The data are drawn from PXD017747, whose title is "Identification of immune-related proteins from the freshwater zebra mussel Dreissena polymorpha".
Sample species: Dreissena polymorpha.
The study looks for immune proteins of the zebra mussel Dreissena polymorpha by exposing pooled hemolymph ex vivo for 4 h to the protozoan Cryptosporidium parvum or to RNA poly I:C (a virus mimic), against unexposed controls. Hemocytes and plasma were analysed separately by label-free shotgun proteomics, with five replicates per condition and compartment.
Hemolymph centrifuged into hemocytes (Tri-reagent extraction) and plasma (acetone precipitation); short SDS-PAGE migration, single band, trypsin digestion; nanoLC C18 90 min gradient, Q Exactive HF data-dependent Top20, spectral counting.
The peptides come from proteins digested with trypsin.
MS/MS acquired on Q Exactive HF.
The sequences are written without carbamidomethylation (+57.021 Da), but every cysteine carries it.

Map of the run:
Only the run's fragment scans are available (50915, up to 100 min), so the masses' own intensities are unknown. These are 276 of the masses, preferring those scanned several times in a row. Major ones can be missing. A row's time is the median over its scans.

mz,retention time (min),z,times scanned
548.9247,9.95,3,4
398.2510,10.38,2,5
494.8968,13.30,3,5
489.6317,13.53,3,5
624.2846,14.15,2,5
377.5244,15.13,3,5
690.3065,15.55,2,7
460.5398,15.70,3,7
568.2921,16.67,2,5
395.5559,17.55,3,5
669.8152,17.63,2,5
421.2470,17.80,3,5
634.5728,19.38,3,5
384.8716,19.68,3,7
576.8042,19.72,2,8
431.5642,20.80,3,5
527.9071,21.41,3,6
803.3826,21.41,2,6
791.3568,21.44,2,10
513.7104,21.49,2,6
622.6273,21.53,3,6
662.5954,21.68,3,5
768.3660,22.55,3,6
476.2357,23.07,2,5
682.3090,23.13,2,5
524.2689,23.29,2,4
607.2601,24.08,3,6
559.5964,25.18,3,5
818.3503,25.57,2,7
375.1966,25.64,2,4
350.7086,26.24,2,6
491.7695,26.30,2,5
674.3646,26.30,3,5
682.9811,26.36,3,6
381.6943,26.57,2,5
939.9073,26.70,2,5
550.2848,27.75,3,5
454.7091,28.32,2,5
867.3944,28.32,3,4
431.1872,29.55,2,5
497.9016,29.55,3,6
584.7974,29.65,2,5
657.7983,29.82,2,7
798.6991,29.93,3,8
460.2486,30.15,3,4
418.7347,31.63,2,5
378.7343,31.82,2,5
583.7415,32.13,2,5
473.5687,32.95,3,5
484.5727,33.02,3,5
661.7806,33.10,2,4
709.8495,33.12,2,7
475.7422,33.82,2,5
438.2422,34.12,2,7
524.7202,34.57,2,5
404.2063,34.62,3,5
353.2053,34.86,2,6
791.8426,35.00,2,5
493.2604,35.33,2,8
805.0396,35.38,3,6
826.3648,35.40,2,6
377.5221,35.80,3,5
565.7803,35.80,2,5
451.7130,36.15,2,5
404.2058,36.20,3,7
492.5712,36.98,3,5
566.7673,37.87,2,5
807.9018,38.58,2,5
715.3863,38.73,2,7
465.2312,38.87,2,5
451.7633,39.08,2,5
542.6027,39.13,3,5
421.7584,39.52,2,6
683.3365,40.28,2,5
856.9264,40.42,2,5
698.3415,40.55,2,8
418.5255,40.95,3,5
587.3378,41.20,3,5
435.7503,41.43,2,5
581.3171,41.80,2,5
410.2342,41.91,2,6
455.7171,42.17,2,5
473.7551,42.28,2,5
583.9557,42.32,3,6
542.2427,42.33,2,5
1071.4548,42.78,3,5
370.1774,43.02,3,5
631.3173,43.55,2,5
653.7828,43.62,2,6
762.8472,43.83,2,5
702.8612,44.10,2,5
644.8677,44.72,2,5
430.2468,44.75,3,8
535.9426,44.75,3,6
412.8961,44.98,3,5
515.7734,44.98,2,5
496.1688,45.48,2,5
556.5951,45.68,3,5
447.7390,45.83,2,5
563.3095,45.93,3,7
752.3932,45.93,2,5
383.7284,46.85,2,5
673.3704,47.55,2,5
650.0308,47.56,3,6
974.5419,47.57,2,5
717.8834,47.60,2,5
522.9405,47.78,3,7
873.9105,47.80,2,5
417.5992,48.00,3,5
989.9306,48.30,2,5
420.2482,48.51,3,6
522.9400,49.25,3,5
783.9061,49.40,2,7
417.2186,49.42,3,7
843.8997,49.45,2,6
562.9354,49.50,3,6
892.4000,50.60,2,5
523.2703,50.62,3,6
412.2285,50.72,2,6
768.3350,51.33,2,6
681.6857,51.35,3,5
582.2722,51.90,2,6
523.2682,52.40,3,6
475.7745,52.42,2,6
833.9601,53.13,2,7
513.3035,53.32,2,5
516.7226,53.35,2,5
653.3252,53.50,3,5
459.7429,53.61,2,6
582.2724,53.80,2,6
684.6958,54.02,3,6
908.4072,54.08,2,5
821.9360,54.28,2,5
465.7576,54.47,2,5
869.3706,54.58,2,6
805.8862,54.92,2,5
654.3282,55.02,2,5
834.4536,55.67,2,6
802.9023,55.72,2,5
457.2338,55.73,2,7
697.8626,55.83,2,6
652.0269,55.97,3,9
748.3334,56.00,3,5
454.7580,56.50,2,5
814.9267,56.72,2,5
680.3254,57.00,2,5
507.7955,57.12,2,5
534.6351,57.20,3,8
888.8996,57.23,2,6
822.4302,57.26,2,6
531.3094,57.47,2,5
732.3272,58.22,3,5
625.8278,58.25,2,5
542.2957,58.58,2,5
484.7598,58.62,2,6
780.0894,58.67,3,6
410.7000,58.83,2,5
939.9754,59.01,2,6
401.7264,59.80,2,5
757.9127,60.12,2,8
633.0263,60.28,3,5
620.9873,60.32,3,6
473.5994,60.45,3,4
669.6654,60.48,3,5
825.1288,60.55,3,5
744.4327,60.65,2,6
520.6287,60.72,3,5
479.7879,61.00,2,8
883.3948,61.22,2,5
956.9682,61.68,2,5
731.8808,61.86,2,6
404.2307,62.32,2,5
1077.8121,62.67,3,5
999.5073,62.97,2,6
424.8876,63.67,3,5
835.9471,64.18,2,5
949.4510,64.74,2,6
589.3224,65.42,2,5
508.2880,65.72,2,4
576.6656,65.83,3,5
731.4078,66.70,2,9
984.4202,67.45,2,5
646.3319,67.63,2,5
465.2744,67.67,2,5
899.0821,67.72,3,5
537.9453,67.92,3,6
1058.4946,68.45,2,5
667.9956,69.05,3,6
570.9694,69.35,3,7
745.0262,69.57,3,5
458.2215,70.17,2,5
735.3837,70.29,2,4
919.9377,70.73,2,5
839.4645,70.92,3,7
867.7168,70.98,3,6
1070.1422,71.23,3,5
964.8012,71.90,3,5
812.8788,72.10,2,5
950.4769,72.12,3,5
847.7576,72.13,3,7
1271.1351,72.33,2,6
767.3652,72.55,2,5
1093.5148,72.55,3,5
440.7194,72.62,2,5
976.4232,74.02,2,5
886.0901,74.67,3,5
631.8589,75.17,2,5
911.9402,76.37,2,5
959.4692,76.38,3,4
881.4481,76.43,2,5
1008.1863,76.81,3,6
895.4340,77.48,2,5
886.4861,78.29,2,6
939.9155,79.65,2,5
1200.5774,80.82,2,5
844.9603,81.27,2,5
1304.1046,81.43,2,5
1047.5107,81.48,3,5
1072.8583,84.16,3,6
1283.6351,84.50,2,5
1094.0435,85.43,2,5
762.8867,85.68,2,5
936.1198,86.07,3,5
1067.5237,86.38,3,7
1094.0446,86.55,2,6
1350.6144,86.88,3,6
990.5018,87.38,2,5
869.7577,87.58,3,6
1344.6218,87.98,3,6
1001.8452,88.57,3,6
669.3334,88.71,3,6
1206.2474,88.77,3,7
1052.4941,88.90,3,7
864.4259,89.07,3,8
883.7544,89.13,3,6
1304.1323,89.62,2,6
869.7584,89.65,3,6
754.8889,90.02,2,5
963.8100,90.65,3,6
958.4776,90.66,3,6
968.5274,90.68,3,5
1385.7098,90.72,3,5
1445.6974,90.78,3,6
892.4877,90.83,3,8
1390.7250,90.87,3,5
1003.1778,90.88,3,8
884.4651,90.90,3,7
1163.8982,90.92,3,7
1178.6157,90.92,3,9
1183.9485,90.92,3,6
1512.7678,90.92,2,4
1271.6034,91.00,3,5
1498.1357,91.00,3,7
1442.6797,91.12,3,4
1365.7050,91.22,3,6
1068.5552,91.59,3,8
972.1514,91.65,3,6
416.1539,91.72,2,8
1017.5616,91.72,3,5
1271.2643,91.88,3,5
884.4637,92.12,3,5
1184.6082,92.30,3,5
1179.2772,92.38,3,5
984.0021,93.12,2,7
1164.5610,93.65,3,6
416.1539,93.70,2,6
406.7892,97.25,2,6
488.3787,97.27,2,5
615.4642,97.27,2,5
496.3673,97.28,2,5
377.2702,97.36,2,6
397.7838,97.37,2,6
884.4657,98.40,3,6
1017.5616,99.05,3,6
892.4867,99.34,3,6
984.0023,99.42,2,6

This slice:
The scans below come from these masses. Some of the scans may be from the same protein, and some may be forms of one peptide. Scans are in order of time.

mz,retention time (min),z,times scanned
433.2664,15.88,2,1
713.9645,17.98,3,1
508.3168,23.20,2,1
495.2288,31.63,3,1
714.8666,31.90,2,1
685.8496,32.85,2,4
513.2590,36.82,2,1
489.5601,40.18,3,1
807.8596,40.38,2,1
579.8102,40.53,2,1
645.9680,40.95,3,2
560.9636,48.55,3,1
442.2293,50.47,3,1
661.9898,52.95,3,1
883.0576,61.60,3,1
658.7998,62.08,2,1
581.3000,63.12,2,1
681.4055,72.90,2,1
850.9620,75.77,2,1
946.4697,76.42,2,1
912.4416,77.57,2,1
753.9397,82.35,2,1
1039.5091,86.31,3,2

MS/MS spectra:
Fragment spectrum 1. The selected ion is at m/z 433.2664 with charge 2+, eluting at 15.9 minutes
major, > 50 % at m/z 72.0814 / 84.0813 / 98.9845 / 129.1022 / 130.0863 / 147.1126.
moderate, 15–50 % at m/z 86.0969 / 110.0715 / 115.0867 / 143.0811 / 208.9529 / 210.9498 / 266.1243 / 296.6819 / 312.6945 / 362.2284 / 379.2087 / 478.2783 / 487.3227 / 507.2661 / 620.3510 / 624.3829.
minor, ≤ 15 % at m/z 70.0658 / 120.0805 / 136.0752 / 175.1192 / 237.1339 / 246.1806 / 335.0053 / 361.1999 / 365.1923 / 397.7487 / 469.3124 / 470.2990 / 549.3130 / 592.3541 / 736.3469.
Annotation:
  147.1126 y1 +K
  246.1806 y2 +V
  487.3227 y4 +QL
  624.3829 y5 +H
  312.6945 y5(2+)
  362.2284 y6(2+) +V
  397.7487 y7(2+) +A
  143.0811 b2 +AA
  379.2087 b4 +VH
  507.2661 b5 +Q
  620.3510 b6 +L
  129.1022 y1-18
  130.0863 y1-17
  469.3124 y4-18
  470.2990 y4-17
  361.1999 b4-18
  115.0867 a2
  592.3541 a6
  237.1339 VH internal
  266.1243 HQ internal
  365.1923 VHQ internal
  478.2783 VHQL internal
  72.0814 V immonium
  84.0813 K-17 immonium
  86.0969 L/I immonium
  110.0715 H immonium
Plausible peptides:
1. AAVHQLVK - 99%
Protein: Dihydropteridine reductase (DPMN_164088, A0A9D4ITE8)

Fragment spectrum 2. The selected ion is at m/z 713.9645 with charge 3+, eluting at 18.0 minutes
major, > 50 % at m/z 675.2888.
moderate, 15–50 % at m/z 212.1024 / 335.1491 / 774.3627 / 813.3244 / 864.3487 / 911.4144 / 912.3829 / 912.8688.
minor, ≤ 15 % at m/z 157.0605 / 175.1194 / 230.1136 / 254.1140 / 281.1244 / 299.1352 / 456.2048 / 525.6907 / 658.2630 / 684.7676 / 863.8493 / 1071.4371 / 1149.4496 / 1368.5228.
Annotation:
  175.1194 y1 +R
  335.1491 y2 +C
  675.2888 y5 +PNE
  774.3627 y6 +V
  911.4144 y7 +H
  456.2048 y7(2+)
  1071.4371 y8 +C
  1368.5228 y10 +CH
  684.7676 y10(2+)
  813.3244 y13(2+) +GAE
  863.8493 y14(2+) +T
  912.3829 y15(2+) +P
  230.1136 b3 +AAS
  658.2630 y5-17
  212.1024 b3-18
  299.1352 b4-18
Plausible peptides:
1. AASSPTGAECHCHVPNECR - 99%
Protein: Uncharacterized protein (DPMN_085470, A0A9D4BKA8)

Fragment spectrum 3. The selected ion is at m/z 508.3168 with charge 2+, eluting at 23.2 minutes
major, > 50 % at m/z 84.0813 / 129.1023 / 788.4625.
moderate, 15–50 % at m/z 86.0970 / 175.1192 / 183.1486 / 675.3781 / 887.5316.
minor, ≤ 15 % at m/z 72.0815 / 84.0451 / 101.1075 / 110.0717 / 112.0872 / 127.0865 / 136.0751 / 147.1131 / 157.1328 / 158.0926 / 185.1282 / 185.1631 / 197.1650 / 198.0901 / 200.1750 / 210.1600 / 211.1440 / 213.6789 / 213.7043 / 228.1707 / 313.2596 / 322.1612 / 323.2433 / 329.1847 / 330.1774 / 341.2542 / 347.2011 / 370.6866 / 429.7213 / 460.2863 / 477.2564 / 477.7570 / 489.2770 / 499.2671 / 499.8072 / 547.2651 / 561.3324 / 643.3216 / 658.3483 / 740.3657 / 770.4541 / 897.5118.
Annotation:
  175.1192 y1 +R
  347.2011 y3 +TA
  460.2863 y4 +L
  561.3324 y5 +T
  675.3781 y6 +N
  788.4625 y7 +I
  887.5316 y8 +V
  228.1707 b2 +KV
  341.2542 b3 +I
  158.0926 y1-17
  330.1774 y3-17
  658.3483 y6-17
  329.1847 y6-18(2+)
  770.4541 y7-18
  210.1600 b2-18
  211.1440 b2-17
  323.2433 b3-18
  101.1075 a1
  200.1750 a2
  313.2596 a3
  499.8072 prec-17(2+)
  72.0815 V immonium
  84.0813 K-17 immonium
  86.0970 L/I immonium
  112.0872 R-17 immonium
Plausible peptides:
1. KVINTLTAR - 75%

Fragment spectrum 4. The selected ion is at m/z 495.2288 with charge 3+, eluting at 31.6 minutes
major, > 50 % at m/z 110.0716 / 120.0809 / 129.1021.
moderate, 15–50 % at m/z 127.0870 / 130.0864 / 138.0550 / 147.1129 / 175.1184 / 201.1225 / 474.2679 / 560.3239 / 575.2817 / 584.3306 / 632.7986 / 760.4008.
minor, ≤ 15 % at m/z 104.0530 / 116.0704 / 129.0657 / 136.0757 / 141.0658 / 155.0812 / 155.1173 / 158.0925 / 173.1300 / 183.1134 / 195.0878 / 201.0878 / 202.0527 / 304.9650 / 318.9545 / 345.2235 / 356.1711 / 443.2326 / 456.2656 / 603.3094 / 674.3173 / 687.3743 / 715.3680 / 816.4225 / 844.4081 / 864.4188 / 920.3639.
Annotation:
  175.1184 y1 +R
  345.2235 y3 +AV
  474.2679 y4 +E
  603.3094 y5 +E
  864.4188 y7 +NF
  575.2817 y9(2+) +ER
  632.7986 y10(2+) +D
  158.0925 y1-17
  155.0812 b2-64
  104.0530 M immonium
  120.0809 F immonium
Plausible peptides:
1. AM[Oxidation]DERNFEEAVR via the M+1 peak - 99%
Protein: ATP-dependent 6-phosphofructokinase (DPMN_022614, A0A9D4NMT4)

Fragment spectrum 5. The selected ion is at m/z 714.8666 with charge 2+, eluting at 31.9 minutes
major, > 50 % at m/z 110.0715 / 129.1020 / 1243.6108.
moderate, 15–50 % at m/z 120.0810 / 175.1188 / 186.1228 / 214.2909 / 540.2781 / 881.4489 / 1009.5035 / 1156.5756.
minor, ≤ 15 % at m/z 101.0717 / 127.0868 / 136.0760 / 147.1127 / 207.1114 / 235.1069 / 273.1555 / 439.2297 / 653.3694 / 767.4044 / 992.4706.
Annotation:
  175.1188 y1 +R
  439.2297 y3 +TY
  540.2781 y4 +T
  767.4044 y6 +NL
  881.4489 y7 +N
  1009.5035 y8 +Q
  1156.5756 y9 +F
  1243.6108 y10 +S
  186.1228 b2 +GK
  273.1555 b3 +S
  992.4706 y8-17
  207.1114 SF-28 internal
  235.1069 SF internal
  101.0717 Q immonium
  120.0810 F immonium
  136.0760 Y immonium
Plausible peptides:
1. GKSFQNNLTTYR - 99%
Protein: ATP-dependent 6-phosphofructokinase (DPMN_022614, A0A9D4NMT4)

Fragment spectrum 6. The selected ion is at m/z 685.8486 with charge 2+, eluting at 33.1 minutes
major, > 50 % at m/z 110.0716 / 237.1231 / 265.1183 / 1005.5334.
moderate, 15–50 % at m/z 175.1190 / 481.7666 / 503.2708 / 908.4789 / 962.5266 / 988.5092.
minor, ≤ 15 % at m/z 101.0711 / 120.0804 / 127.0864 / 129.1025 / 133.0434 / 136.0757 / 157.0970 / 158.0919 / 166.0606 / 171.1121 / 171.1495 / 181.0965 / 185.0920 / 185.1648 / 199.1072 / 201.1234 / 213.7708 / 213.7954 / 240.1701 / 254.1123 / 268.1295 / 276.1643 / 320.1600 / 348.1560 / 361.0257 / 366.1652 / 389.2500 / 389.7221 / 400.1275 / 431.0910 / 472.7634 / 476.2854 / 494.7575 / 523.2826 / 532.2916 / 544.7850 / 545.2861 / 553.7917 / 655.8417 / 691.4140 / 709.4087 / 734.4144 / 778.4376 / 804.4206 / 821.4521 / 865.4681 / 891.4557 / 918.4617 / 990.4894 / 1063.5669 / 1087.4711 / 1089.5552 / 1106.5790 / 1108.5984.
Annotation: no ion series assigned
Plausible peptides: no reliable match

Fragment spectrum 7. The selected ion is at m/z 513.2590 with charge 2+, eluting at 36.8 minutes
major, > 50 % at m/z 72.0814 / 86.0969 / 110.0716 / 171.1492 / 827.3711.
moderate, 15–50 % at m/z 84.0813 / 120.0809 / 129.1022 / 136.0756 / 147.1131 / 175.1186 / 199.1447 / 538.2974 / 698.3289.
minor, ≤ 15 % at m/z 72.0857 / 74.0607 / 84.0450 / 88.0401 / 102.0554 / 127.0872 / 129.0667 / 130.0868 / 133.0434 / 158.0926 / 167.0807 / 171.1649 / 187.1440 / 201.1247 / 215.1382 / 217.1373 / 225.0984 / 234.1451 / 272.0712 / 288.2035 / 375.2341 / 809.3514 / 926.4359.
Annotation:
  175.1186 y1 +R
  288.2035 y2 +L
  375.2341 y3 +S
  538.2974 y4 +Y
  698.3289 y5 +C
  827.3711 y6 +E
  926.4359 y7 +V
  199.1447 b2 +VV
  158.0926 y1-17
  171.1492 a2
  201.1247 SL internal
  72.0814 V immonium
  84.0450 E-18 immonium
  86.0969 L/I immonium
  102.0554 E immonium
  133.0434 C(cam) immonium
  136.0756 Y immonium
Plausible peptides:
1. VVECYSLR - 99%
Protein: non-specific serine/threonine protein kinase (DPMN_005434, A0A9D4MQ90)

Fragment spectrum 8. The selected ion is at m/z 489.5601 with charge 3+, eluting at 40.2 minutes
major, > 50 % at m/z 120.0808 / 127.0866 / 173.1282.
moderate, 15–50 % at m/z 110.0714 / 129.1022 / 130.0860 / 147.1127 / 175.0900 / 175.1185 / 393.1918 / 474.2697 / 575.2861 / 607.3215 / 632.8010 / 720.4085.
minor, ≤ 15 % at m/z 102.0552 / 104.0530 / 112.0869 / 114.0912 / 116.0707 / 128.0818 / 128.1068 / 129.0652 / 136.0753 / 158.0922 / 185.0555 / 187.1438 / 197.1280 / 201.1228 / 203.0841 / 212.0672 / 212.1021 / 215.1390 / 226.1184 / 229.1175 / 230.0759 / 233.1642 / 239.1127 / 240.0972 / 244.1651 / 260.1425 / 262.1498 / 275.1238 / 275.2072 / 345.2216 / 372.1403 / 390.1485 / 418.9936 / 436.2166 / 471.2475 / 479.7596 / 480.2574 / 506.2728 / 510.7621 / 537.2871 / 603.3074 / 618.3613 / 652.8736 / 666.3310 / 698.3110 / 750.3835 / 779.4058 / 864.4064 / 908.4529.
Annotation:
  175.1185 y1 +R
  345.2216 y3 +AV
  474.2697 y4 +E
  603.3074 y5 +E
  750.3835 y6 +F
  864.4064 y7 +N
  510.7621 y8(2+) +R
  575.2861 y9(2+) +E
  632.8010 y10(2+) +D
  698.3110 y11(2+) +M
  203.0841 b2 +AM
  158.0922 y1-17
  175.0900 a2
  102.0552 E immonium
  104.0530 M immonium
  112.0869 R-17 immonium
  120.0808 F immonium
Plausible peptides:
1. AMDERNFEEAVR - 99%
Protein: ATP-dependent 6-phosphofructokinase (DPMN_022614, A0A9D4NMT4)

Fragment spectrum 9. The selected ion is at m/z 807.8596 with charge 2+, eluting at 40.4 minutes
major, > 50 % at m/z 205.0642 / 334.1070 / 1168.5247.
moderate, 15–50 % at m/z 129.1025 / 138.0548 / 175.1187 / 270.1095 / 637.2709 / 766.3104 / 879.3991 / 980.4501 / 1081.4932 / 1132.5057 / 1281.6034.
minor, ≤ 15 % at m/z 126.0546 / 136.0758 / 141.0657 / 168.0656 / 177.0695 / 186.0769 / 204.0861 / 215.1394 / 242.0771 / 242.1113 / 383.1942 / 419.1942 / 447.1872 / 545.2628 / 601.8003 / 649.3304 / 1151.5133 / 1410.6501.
Annotation:
  175.1187 y1 +R
  637.2709 y5
  766.3104 y6 +E
  879.3991 y7 +L
  980.4501 y8 +T
  1081.4932 y9 +T
  1168.5247 y10 +S
  1281.6034 y11 +I
  1410.6501 y12 +E
  205.0642 b2 +M[Oxidation]G
  334.1070 b3 +E
  447.1872 b4 +I
  141.0657 b2-64
  270.1095 b3-64
  383.1942 b4-64
  177.0695 a2
  419.1942 a4
  215.1394 TL internal
Plausible peptides:
1. M[Oxidation]GEISTTLESCTNR - 99%
Protein: C1q domain-containing protein (DPMN_045756, A0A9D4D6K5)

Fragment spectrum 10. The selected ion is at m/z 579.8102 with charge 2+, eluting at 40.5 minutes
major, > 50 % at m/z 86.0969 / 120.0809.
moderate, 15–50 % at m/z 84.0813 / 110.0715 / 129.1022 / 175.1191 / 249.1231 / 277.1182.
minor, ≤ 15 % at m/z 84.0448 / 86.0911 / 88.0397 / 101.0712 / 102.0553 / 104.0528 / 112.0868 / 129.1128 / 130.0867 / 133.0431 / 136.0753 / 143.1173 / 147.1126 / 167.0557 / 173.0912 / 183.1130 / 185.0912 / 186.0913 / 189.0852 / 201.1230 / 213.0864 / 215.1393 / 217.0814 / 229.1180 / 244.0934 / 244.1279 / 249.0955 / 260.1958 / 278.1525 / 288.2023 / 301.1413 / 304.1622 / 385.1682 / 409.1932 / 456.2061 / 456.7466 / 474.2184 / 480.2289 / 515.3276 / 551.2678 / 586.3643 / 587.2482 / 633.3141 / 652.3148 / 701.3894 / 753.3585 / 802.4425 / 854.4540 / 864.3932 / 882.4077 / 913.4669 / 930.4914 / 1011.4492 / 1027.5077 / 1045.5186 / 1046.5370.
Annotation:
  175.1191 y1 +R
  288.2023 y2 +I
  515.3276 y4 +NI
  586.3643 y5 +A
  701.3894 y6 +D
  802.4425 y7 +T
  930.4914 y8 +Q
  1045.5186 y9 +D
  229.1180 b2 +ID
  913.4669 y8-17
  456.7466 y8-18(2+)
  1027.5077 y9-18
  201.1230 a2
  84.0448 Q-17 immonium
  86.0969 L/I immonium
  88.0397 D immonium
  101.0712 Q immonium
  112.0868 R-17 immonium
  129.1128 R immonium
Plausible peptides:
1. IDQTDANIIR - 99%
Protein: Fibrinogen C-terminal domain-containing protein (DPMN_032593, A0A9D4RJ26)
Probable co-eluting peptide: FEETTAAMMK (2+), giving y1 147.1126, b2 277.1182, y2 278.1525, y3 409.1932, y4 480.2289, y5 551.2678, y6 652.3148, y7 753.3585, y8 882.4077, y9 1011.4492

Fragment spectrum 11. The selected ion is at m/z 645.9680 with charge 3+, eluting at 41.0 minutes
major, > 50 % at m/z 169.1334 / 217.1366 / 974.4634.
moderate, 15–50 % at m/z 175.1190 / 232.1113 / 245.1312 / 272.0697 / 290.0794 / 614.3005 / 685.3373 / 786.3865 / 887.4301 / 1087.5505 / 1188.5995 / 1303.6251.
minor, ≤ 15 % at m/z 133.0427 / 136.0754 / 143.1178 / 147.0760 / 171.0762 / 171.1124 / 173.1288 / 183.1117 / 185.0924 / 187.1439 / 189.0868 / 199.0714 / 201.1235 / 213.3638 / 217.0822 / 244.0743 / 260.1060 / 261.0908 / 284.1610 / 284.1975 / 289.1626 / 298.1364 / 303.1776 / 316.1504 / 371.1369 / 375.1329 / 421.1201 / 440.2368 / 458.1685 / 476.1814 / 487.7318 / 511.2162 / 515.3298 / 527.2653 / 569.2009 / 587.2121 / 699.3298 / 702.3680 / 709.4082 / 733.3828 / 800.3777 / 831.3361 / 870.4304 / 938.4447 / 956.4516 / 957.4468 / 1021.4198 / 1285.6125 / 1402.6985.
Annotation:
  175.1190 y1 +R
  303.1776 y2 +Q
  440.2368 y3 +H
  527.2653 y4 +S
  614.3005 y5 +S
  685.3373 y6 +A
  786.3865 y7 +T
  887.4301 y8 +T
  974.4634 y9 +S
  487.7318 y9(2+)
  1087.5505 y10 +I
  1188.5995 y11 +T
  1303.6251 y12 +D
  1402.6985 y13 +V
  245.1312 b2 +IM
  956.4516 y9-18
  957.4468 y9-17
  1285.6125 y12-18
  831.3361 b7-18
  217.1366 a2
  171.0762 ST-18 internal
  173.1288 IS-28 internal
  183.1117 IS-18 internal
  189.0868 ST internal
  199.0714 DT-18 internal
  201.1235 IS internal
  217.0822 DT internal
  232.1113 CV-28 internal
  260.1060 CV internal
  261.0908 ME internal
  272.0697 EC-18 internal
  290.0794 EC internal
  316.1504 VDT internal
  375.1329 CVD internal
  421.1201 MEC internal
  476.1814 CVDT internal
  133.0427 C(cam) immonium
Plausible peptides:
1. IMECVDTISTTASSHQR - 99%
Protein: ATP-dependent 6-phosphofructokinase (DPMN_022614, A0A9D4NMT4)

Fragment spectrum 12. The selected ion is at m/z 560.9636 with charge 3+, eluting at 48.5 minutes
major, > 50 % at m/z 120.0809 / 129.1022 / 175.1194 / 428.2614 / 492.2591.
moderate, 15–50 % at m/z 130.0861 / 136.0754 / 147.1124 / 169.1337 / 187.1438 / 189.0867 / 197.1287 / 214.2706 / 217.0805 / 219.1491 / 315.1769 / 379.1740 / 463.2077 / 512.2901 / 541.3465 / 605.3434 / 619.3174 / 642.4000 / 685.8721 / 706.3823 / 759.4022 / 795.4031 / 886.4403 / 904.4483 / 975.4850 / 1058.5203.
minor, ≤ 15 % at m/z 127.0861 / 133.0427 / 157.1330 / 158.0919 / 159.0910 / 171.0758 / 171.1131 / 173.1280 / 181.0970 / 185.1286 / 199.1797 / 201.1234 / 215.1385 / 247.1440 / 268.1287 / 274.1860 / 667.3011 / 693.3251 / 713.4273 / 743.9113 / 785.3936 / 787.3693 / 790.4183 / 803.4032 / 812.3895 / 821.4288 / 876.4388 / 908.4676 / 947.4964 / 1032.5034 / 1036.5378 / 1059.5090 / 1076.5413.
Annotation:
  175.1194 y1 +R
  379.1740 y3 +GM[Oxidation]
  492.2591 y4 +L
  605.3434 y5 +L
  706.3823 y6 +T
  247.1440 b2 +VF
  619.3174 b5 +TRD
  803.4032 b7 +PS
  904.4483 b8 +T
  975.4850 b9 +A
  1076.5413 b10 +T
  158.0919 y1-17
  315.1769 y3-64
  428.2614 y4-64
  541.3465 y5-64
  713.4273 y7-64
  947.4964 y9-18
  785.3936 b7-18
  886.4403 b8-18
  1058.5203 b10-18
  1059.5090 b10-17
  219.1491 a2
  120.0809 F immonium
Plausible peptides:
1. VFTRDPSTATLLGM[Oxidation]R - 99%
Protein: ATP-dependent 6-phosphofructokinase (DPMN_022614, A0A9D4NMT4)

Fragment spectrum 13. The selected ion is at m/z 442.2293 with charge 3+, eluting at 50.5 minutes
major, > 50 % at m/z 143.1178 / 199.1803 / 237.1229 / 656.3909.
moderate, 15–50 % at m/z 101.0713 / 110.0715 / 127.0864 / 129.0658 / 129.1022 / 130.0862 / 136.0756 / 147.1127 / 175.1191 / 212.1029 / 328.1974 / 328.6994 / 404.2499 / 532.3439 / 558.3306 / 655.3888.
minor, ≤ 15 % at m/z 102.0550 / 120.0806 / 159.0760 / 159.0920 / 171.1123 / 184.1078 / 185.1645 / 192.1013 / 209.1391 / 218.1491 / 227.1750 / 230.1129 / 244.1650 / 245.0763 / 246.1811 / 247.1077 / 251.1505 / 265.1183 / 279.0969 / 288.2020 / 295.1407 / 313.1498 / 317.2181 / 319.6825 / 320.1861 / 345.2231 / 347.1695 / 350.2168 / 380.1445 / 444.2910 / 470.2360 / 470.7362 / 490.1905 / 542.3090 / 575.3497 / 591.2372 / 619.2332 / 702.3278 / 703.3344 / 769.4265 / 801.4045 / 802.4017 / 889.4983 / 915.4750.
Annotation: no ion series assigned
Plausible peptides: no reliable match

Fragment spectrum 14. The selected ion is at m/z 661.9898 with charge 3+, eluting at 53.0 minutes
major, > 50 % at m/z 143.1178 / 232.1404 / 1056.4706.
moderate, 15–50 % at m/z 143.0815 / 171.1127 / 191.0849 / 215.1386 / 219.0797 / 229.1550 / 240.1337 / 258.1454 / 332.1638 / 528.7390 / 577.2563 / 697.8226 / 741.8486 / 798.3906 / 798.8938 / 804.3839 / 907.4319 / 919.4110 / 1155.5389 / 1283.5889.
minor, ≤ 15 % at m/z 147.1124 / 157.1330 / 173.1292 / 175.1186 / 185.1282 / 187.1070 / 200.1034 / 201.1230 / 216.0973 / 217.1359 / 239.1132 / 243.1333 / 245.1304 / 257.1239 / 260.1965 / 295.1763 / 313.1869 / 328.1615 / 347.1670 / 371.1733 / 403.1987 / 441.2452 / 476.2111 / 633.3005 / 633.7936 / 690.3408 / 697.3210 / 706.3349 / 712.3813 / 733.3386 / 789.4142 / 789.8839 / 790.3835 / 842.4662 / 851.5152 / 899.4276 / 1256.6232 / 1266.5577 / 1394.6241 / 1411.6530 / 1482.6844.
Annotation:
  175.1186 y1 +R
  232.1404 y2 +G
  347.1670 y3 +D
  476.2111 y4 +E
  577.2563 y5 +T
  690.3408 y6 +L
  804.3839 y7 +N
  919.4110 y8 +D
  1056.4706 y9 +H
  528.7390 y9(2+)
  1155.5389 y10 +V
  1283.5889 y11 +Q
  1411.6530 y12 +Q
  706.3349 y12(2+)
  1482.6844 y13 +A
  741.8486 y13(2+)
  798.3906 y14(2+) +L
  907.4319 y16(2+) +SM
  171.1127 b2 +AV
  258.1454 b3 +S
  633.3005 y11-18(2+)
  633.7936 y11-17(2+)
  1394.6241 y12-17
  697.3210 y12-18(2+)
  697.8226 y12-17(2+)
  733.3386 y13-17(2+)
  789.8839 y14-17(2+)
  240.1337 b3-18
  371.1733 b4-18
  143.1178 a2
  157.1330 LA-28 internal
  185.1282 LA internal
  187.1070 VS internal
  191.0849 SM-28 internal
  200.1034 AQ internal
  215.1386 LT internal
  217.1359 ML-28 internal
  219.0797 SM internal
  245.1304 ML internal
  257.1239 QQ internal
  313.1869 LAQ internal
  328.1615 AQQ internal
  332.1638 SML internal
  403.1987 SMLA internal
  441.2452 LAQQ internal
  790.3835 y14-17(2+) iso1
  798.8938 y14(2+) iso1
Plausible peptides:
1. AVSMLAQQVHDNLTEDGR - 99%
Protein: ATP-dependent 6-phosphofructokinase (DPMN_022614, A0A9D4NMT4)

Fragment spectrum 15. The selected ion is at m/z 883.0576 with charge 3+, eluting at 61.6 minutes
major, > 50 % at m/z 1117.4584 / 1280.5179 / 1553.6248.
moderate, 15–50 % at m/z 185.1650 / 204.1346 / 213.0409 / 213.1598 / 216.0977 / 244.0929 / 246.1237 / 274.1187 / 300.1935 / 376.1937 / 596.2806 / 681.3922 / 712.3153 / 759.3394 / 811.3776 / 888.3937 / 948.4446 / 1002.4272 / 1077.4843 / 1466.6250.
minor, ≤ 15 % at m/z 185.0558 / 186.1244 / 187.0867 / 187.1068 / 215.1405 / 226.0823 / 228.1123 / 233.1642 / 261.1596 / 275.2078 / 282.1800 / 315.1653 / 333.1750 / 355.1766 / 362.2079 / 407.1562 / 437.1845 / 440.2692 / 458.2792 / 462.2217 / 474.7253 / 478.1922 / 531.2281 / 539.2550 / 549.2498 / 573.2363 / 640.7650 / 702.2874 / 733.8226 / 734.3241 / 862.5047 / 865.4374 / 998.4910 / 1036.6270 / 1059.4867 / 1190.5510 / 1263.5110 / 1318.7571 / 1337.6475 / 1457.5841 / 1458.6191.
Annotation:
  204.1346 y2 +GK
  333.1750 y3 +E
  462.2217 y4 +E
  549.2498 y5 +S
  712.3153 y6 +Y
  811.3776 y7 +V
  948.4446 y8 +H
  474.7253 y8(2+)
  1077.4843 y9 +E
  539.2550 y9(2+)
  1190.5510 y10 +I
  1337.6475 y11 +F
  244.0929 b2 +NE
  407.1562 b3 +Y
  478.1922 b4 +A
  702.2874 b6 +SH
  1457.5841 b12
  186.1244 y2-18
  187.1068 y2-17
  315.1653 y3-18
  1059.4867 y9-18
  226.0823 b2-18
  1553.6248 b13-17
  216.0977 a2
Plausible peptides:
1. NEYASHNYTTEFIEHVYSEEGK - 99%
Protein: ATP-dependent 6-phosphofructokinase (DPMN_022614, A0A9D4NMT4)
Probable co-eluting peptide: LVSWYDNEYGYSNR (2+), giving b2 213.1598, b3 300.1935, y3 376.1937, y5 596.2806, y6 759.3394, y8 1002.4272, y9 1117.4584, y10 1280.5179

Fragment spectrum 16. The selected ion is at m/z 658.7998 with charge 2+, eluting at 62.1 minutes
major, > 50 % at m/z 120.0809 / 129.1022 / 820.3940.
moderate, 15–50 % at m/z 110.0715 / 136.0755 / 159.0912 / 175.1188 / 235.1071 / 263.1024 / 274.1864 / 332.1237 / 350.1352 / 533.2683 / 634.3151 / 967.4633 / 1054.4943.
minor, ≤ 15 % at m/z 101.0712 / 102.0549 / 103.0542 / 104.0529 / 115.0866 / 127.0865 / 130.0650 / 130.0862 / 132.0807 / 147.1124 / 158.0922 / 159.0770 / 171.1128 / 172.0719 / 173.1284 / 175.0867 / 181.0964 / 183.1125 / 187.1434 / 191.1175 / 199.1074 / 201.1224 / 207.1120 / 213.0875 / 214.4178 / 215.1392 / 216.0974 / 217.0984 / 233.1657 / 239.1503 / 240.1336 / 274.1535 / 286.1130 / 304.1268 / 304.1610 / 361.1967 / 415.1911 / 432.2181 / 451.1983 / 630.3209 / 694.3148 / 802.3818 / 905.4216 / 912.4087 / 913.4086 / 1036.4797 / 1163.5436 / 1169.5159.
Annotation:
  175.1188 y1 +R
  304.1610 y2 +E
  432.2181 y3 +Q
  533.2683 y4 +T
  634.3151 y5 +T
  820.3940 y6 +W
  967.4633 y7 +F
  1054.4943 y8 +S
  1169.5159 y9 +D
  263.1024 b2 +FD
  350.1352 b3 +S
  158.0922 y1-17
  415.1911 y3-17
  802.3818 y6-18
  1036.4797 y8-18
  332.1237 b3-18
  235.1071 a2
  101.0712 Q immonium
  102.0549 E immonium
  120.0809 F immonium
  159.0912 W immonium
Plausible peptides:
1. FDSFWTTQER - 99%
Protein: C1q domain-containing protein (DPMN_162616, A0A9D4IUK5)

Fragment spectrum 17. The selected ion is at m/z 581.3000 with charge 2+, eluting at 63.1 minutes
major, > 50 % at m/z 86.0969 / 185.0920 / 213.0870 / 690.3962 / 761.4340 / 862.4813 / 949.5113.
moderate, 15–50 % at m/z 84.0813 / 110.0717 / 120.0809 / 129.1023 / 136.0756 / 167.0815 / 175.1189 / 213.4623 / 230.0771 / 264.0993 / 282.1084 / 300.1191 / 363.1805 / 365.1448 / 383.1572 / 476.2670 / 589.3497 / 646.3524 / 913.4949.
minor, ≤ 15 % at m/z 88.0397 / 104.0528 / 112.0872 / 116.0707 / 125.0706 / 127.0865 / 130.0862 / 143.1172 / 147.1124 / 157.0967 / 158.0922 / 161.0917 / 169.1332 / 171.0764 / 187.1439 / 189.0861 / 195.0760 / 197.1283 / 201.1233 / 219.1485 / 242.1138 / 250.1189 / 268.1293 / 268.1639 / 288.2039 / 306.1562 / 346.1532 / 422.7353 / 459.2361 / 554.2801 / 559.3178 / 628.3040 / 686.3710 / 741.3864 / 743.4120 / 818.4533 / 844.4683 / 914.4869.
Annotation:
  175.1189 y1 +R
  306.1562 y2 +M
  363.1805 y3 +G
  476.2670 y4 +L
  589.3497 y5 +L
  690.3962 y6 +T
  761.4340 y7 +A
  862.4813 y8 +T
  949.5113 y9 +S
  213.0870 b2 +DP
  300.1191 b3 +S
  158.0922 y1-17
  346.1532 y3-17
  459.2361 y4-17
  844.4683 y8-18
  422.7353 y8-18(2+)
  195.0760 b2-18
  282.1084 b3-18
  383.1572 b4-18
  88.0397 a1
  185.0920 a2
  161.0917 ST-28 internal
  171.0764 ST-18 internal
  189.0861 ST internal
  86.0969 L/I immonium
  104.0528 M immonium
  112.0872 R-17 immonium
Plausible peptides:
1. DPSTATLLGMR - 99%
Protein: ATP-dependent 6-phosphofructokinase (DPMN_022614, A0A9D4NMT4)

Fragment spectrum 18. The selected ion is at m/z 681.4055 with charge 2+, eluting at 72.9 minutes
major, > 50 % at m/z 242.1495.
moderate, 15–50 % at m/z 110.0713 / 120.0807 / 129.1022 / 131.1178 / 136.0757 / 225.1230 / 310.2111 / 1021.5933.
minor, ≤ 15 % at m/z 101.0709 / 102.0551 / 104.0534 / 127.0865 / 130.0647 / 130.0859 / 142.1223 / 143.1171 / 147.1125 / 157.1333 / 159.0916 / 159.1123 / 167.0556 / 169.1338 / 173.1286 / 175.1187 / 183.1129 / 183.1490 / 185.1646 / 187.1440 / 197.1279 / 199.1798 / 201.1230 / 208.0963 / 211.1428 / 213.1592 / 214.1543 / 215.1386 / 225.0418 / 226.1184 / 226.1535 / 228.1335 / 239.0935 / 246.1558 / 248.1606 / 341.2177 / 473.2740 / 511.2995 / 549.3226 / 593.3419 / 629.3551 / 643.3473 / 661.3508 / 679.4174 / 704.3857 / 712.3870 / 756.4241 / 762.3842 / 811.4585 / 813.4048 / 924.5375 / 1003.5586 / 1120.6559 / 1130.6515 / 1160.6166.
Annotation:
  147.1125 y1 +K
  248.1606 y2 +T
  549.3226 y5 +STL
  712.3870 y6 +Y
  811.4585 y7 +V
  924.5375 y8 +L
  1021.5933 y9 +P
  511.2995 y9(2+)
  1120.6559 y10 +V
  242.1495 b2 +LQ
  341.2177 b3 +V
  129.1022 y1-18
  130.0859 y1-17
  225.1230 b2-17
  214.1543 a2
  169.1338 VP-28 internal
  183.1490 PL-28 internal
  185.1646 LV-28 internal
  187.1440 TL-28 internal
  197.1279 VP internal
  211.1428 PL internal
  213.1592 LV internal
  215.1386 TL internal
  228.1335 QV internal
  310.2111 VPL internal
  473.2740 PLVY internal
  661.3508 PLVYST internal
  101.0709 Q immonium
  136.0757 Y immonium
Plausible peptides:
1. LQVPLVYSTLTK - 99%
Protein: Peptidase C14 caspase domain-containing protein (DPMN_182361, A0A9D4I2I5)

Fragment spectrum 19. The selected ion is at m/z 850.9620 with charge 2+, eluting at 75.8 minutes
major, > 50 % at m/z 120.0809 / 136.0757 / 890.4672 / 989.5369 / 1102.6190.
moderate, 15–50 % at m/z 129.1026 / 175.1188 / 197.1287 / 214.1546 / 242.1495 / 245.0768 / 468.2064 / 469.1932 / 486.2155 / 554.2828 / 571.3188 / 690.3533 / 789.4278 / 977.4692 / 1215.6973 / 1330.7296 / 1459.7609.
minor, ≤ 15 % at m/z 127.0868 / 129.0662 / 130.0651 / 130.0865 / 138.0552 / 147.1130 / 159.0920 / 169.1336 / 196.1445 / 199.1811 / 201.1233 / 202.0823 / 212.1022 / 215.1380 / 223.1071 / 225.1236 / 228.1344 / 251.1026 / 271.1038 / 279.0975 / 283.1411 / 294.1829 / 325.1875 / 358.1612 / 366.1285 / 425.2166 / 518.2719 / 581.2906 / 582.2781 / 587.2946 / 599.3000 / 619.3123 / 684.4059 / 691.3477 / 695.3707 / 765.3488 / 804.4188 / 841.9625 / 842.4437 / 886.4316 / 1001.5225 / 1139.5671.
Annotation:
  175.1188 y1 +R
  518.2719 y4 +TNQ
  619.3123 y5 +T
  690.3533 y6 +A
  789.4278 y7 +V
  890.4672 y8 +T
  989.5369 y9 +V
  1102.6190 y10 +L
  1215.6973 y11 +L
  1330.7296 y12 +D
  1459.7609 y13 +E
  242.1495 b2 +QI
  486.2155 b4 +ED
  599.3000 b5 +L
  225.1236 b2-17
  468.2064 b4-18
  469.1932 b4-17
  581.2906 b5-18
  582.2781 b5-17
  695.3707 b6-17
  214.1546 a2
  841.9625 prec-18(2+)
  842.4437 prec-17(2+)
  201.1233 VT internal
  245.0768 ED internal
  358.1612 IED internal
Plausible peptides:
1. QIEDLLVTVATTNQR - 99%
Protein: C1q domain-containing protein (DPMN_162616, A0A9D4IUK5)

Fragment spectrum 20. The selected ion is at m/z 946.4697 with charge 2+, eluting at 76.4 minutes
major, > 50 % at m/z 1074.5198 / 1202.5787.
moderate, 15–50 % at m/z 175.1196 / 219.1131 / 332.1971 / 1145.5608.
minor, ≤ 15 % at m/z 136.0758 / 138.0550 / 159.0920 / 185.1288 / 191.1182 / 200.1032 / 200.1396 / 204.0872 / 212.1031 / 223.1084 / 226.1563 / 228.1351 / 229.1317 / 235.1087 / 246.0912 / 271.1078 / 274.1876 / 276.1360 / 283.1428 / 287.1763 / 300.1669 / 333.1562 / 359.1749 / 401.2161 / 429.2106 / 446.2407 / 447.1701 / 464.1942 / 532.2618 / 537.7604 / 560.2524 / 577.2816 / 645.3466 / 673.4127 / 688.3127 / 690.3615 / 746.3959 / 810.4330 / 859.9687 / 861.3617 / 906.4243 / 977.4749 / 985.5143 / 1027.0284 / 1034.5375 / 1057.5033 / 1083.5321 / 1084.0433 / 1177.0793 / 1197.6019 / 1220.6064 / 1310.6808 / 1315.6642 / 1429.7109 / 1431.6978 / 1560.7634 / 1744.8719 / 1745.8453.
Annotation:
  175.1196 y1 +R
  274.1876 y2 +V
  746.3959 y7
  906.4243 y8 +C
  977.4749 y9 +A
  1074.5198 y10 +P
  537.7604 y10(2+)
  1145.5608 y11 +A
  1202.5787 y12 +G
  1315.6642 y13 +I
  1429.7109 y14 +N
  1560.7634 y15 +M
  1744.8719 y17 +AI
  219.1131 b2 +FA
  332.1971 b3 +I
  577.2816 b5 +MN
  690.3615 b6 +I
  1057.5033 y10-17
  560.2524 b5-17
  191.1182 a2
  185.1288 AI internal
  200.1396 NI-28 internal
  228.1351 NI internal
  246.0912 MN internal
  359.1749 IMN internal
Plausible peptides:
1. FAIMNIGAPACGMNAVVR - 99%
Protein: ATP-dependent 6-phosphofructokinase (DPMN_022614, A0A9D4NMT4)

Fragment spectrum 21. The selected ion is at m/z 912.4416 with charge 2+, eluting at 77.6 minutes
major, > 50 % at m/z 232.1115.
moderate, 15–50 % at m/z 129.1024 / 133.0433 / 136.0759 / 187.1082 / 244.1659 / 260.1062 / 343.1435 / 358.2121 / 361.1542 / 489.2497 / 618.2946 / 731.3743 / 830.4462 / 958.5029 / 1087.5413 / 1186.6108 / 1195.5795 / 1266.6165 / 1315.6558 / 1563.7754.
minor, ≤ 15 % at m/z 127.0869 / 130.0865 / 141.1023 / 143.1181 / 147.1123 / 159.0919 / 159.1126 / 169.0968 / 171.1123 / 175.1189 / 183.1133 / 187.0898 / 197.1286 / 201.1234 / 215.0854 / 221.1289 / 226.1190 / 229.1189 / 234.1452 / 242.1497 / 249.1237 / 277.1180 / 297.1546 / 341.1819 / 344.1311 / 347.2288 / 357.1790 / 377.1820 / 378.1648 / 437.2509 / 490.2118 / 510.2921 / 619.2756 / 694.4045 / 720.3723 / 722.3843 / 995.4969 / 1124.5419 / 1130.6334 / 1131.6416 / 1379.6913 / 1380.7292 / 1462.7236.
Annotation: no ion series assigned
Plausible peptides: no reliable match
A peptide near this m/z would explain some peaks: CVTFEVEQVIEMNPK (2+), giving y1 147.1123, y2 244.1659, b2 260.1062, b3 361.1542, y4 489.2497, y5 618.2946, y6 731.3743, y7 830.4462, y8 958.5029, y9 1087.5413, y10 1186.6108, y11 1315.6558, y12 1462.7236, y13 1563.7754

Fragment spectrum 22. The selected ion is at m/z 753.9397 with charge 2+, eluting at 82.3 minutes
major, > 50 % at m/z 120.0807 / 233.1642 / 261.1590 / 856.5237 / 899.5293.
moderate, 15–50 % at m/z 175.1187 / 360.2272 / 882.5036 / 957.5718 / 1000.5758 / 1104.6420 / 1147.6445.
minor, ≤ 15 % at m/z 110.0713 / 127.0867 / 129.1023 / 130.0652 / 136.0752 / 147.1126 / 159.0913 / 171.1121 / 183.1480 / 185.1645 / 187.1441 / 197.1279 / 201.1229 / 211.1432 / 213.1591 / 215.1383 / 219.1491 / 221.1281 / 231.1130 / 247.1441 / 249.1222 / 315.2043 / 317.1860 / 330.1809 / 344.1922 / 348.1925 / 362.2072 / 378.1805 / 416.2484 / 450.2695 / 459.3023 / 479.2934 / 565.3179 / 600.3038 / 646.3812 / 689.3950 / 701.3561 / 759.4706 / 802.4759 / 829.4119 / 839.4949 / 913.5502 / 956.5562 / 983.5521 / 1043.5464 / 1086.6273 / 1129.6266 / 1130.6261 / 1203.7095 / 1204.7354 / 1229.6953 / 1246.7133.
Annotation:
  175.1187 y1 +R
  459.3023 y3 +LK[Carbamyl]
  689.3950 y5 +TE
  802.4759 y6 +L
  899.5293 y7 +P
  450.2695 y7(2+)
  1000.5758 y8 +T
  1147.6445 y9 +F
  1246.7133 y10 +V
  261.1590 b2 +FL
  360.2272 b3 +V
  882.5036 y7-17
  983.5521 y8-17
  1129.6266 y9-18
  1130.6261 y9-17
  565.3179 y9-18(2+)
  1229.6953 y10-17
  233.1642 a2
  183.1480 PL-28 internal
  185.1645 LV-28 internal
  187.1441 LT-28 internal
  197.1279 LT-18 internal
  211.1432 PL internal
  213.1591 LV internal
  215.1383 LT internal
  219.1491 VF-28 internal
  221.1281 FT-28 internal
  231.1130 FT-18 internal
  247.1441 VF internal
  249.1222 FT internal
  330.1809 VFT-18 internal
  348.1925 VFT internal
  120.0807 F immonium
Plausible peptides:
1. FLVFTPLTELK[Carbamyl]R - 90%
Protein: ATP-dependent 6-phosphofructokinase (DPMN_022614, A0A9D4NMT4)

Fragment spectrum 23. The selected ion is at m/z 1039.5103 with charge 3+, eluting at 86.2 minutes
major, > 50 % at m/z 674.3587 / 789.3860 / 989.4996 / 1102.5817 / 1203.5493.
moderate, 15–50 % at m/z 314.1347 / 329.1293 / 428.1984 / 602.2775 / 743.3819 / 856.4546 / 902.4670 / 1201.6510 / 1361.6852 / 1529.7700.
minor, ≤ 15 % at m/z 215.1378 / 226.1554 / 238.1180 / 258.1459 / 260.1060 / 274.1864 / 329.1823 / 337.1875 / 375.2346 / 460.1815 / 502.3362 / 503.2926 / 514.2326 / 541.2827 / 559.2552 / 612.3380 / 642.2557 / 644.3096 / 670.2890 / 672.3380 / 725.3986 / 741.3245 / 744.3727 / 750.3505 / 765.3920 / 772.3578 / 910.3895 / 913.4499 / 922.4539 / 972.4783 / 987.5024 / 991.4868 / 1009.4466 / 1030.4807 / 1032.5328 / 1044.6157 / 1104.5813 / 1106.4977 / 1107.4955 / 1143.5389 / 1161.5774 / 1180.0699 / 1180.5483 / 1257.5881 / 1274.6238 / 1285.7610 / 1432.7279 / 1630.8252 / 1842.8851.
Annotation:
  274.1864 y2 +VR
  375.2346 y3 +T
  503.2926 y4 +Q
  674.3587 y6 +GN
  789.3860 y7 +D
  902.4670 y8 +L
  989.4996 y9 +S
  1102.5817 y10 +I
  1201.6510 y11 +V
  1361.6852 y12 +C
  1432.7279 y13 +A
  1529.7700 y14 +P
  765.3920 y14(2+)
  1630.8252 y15 +T
  1842.8851 y17 +PD
  972.4783 y18(2+) +T
  260.1060 b3 +MGA
  460.1815 b5 +EA
  559.2552 b6 +V
  672.3380 b7 +L
  743.3819 b8 +A
  856.4546 b9 +L
  987.5024 b10 +M
  1274.6238 b13 +DAT
  772.3578 y7-17
  913.4499 y17-17(2+)
  314.1347 TPD internal
  329.1293 PAC internal
  329.1823 QTV internal
  428.1984 PACV internal
  541.2827 PACVI internal
  642.2557 PDTPAC internal
Plausible peptides:
1. MGAEAVLALMDATPDTPACVISLDGNQTVR - 99%
Protein: ATP-dependent 6-phosphofructokinase (DPMN_022614, A0A9D4NMT4)

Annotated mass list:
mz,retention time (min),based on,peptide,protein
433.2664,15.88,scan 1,AAVHQLVK,Dihydropteridine reductase (A0A9D4ITE8)
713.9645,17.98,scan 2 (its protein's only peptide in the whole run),AASSPTGAECHCHVPNECR,Uncharacterized protein (A0A9D4BKA8) (rests on one peptide)
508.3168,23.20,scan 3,KVINTLTAR (uncertain),-
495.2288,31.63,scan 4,AM[Oxidation]DERNFEEAVR via the M+1 peak,ATP-dependent 6-phosphofructokinase (A0A9D4NMT4)
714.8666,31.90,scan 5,GKSFQNNLTTYR,ATP-dependent 6-phosphofructokinase (A0A9D4NMT4)
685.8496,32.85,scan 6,not assigned,-
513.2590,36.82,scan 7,VVECYSLR,non-specific serine/threonine protein kinase (A0A9D4MQ90)
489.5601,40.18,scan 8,AMDERNFEEAVR,ATP-dependent 6-phosphofructokinase (A0A9D4NMT4)
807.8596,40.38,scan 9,M[Oxidation]GEISTTLESCTNR,C1q domain-containing protein (A0A9D4D6K5)
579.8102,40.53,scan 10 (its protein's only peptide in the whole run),IDQTDANIIR,Fibrinogen C-terminal domain-containing protein (A0A9D4RJ26) (rests on one peptide)
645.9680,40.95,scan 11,IMECVDTISTTASSHQR,ATP-dependent 6-phosphofructokinase (A0A9D4NMT4)
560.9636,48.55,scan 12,VFTRDPSTATLLGM[Oxidation]R,ATP-dependent 6-phosphofructokinase (A0A9D4NMT4)
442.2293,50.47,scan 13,not assigned,-
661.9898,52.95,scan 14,AVSMLAQQVHDNLTEDGR,ATP-dependent 6-phosphofructokinase (A0A9D4NMT4)
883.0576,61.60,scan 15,NEYASHNYTTEFIEHVYSEEGK,ATP-dependent 6-phosphofructokinase (A0A9D4NMT4)
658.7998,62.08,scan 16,FDSFWTTQER,C1q domain-containing protein (A0A9D4IUK5)
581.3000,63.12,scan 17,DPSTATLLGMR,ATP-dependent 6-phosphofructokinase (A0A9D4NMT4)
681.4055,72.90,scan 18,LQVPLVYSTLTK,Peptidase C14 caspase domain-containing protein (A0A9D4I2I5)
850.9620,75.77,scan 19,QIEDLLVTVATTNQR,C1q domain-containing protein (A0A9D4IUK5)
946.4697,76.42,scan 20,FAIMNIGAPACGMNAVVR,ATP-dependent 6-phosphofructokinase (A0A9D4NMT4)
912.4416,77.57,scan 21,not assigned,-
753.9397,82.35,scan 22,FLVFTPLTELK[Carbamyl]R,ATP-dependent 6-phosphofructokinase (A0A9D4NMT4)
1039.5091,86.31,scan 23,MGAEAVLALMDATPDTPACVISLDGNQTVR,ATP-dependent 6-phosphofructokinase (A0A9D4NMT4)

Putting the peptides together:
- Scans 4, 5, 8, 11, 12, 14, 15, 17, 20, 22 and 23: 10 peptides of ATP-dependent 6-phosphofructokinase (DPMN_022614, A0A9D4NMT4). These scans cover residues 201-217, 332-361, 377-388, 391-402, 421-438, 663-684, 718-750 and 753-764 of its 813 residues.
- Scans 16 and 19: 2 peptides of C1q domain-containing protein (DPMN_162616, A0A9D4IUK5). These scans cover residues 52-66 and 151-160 of its 473 residues.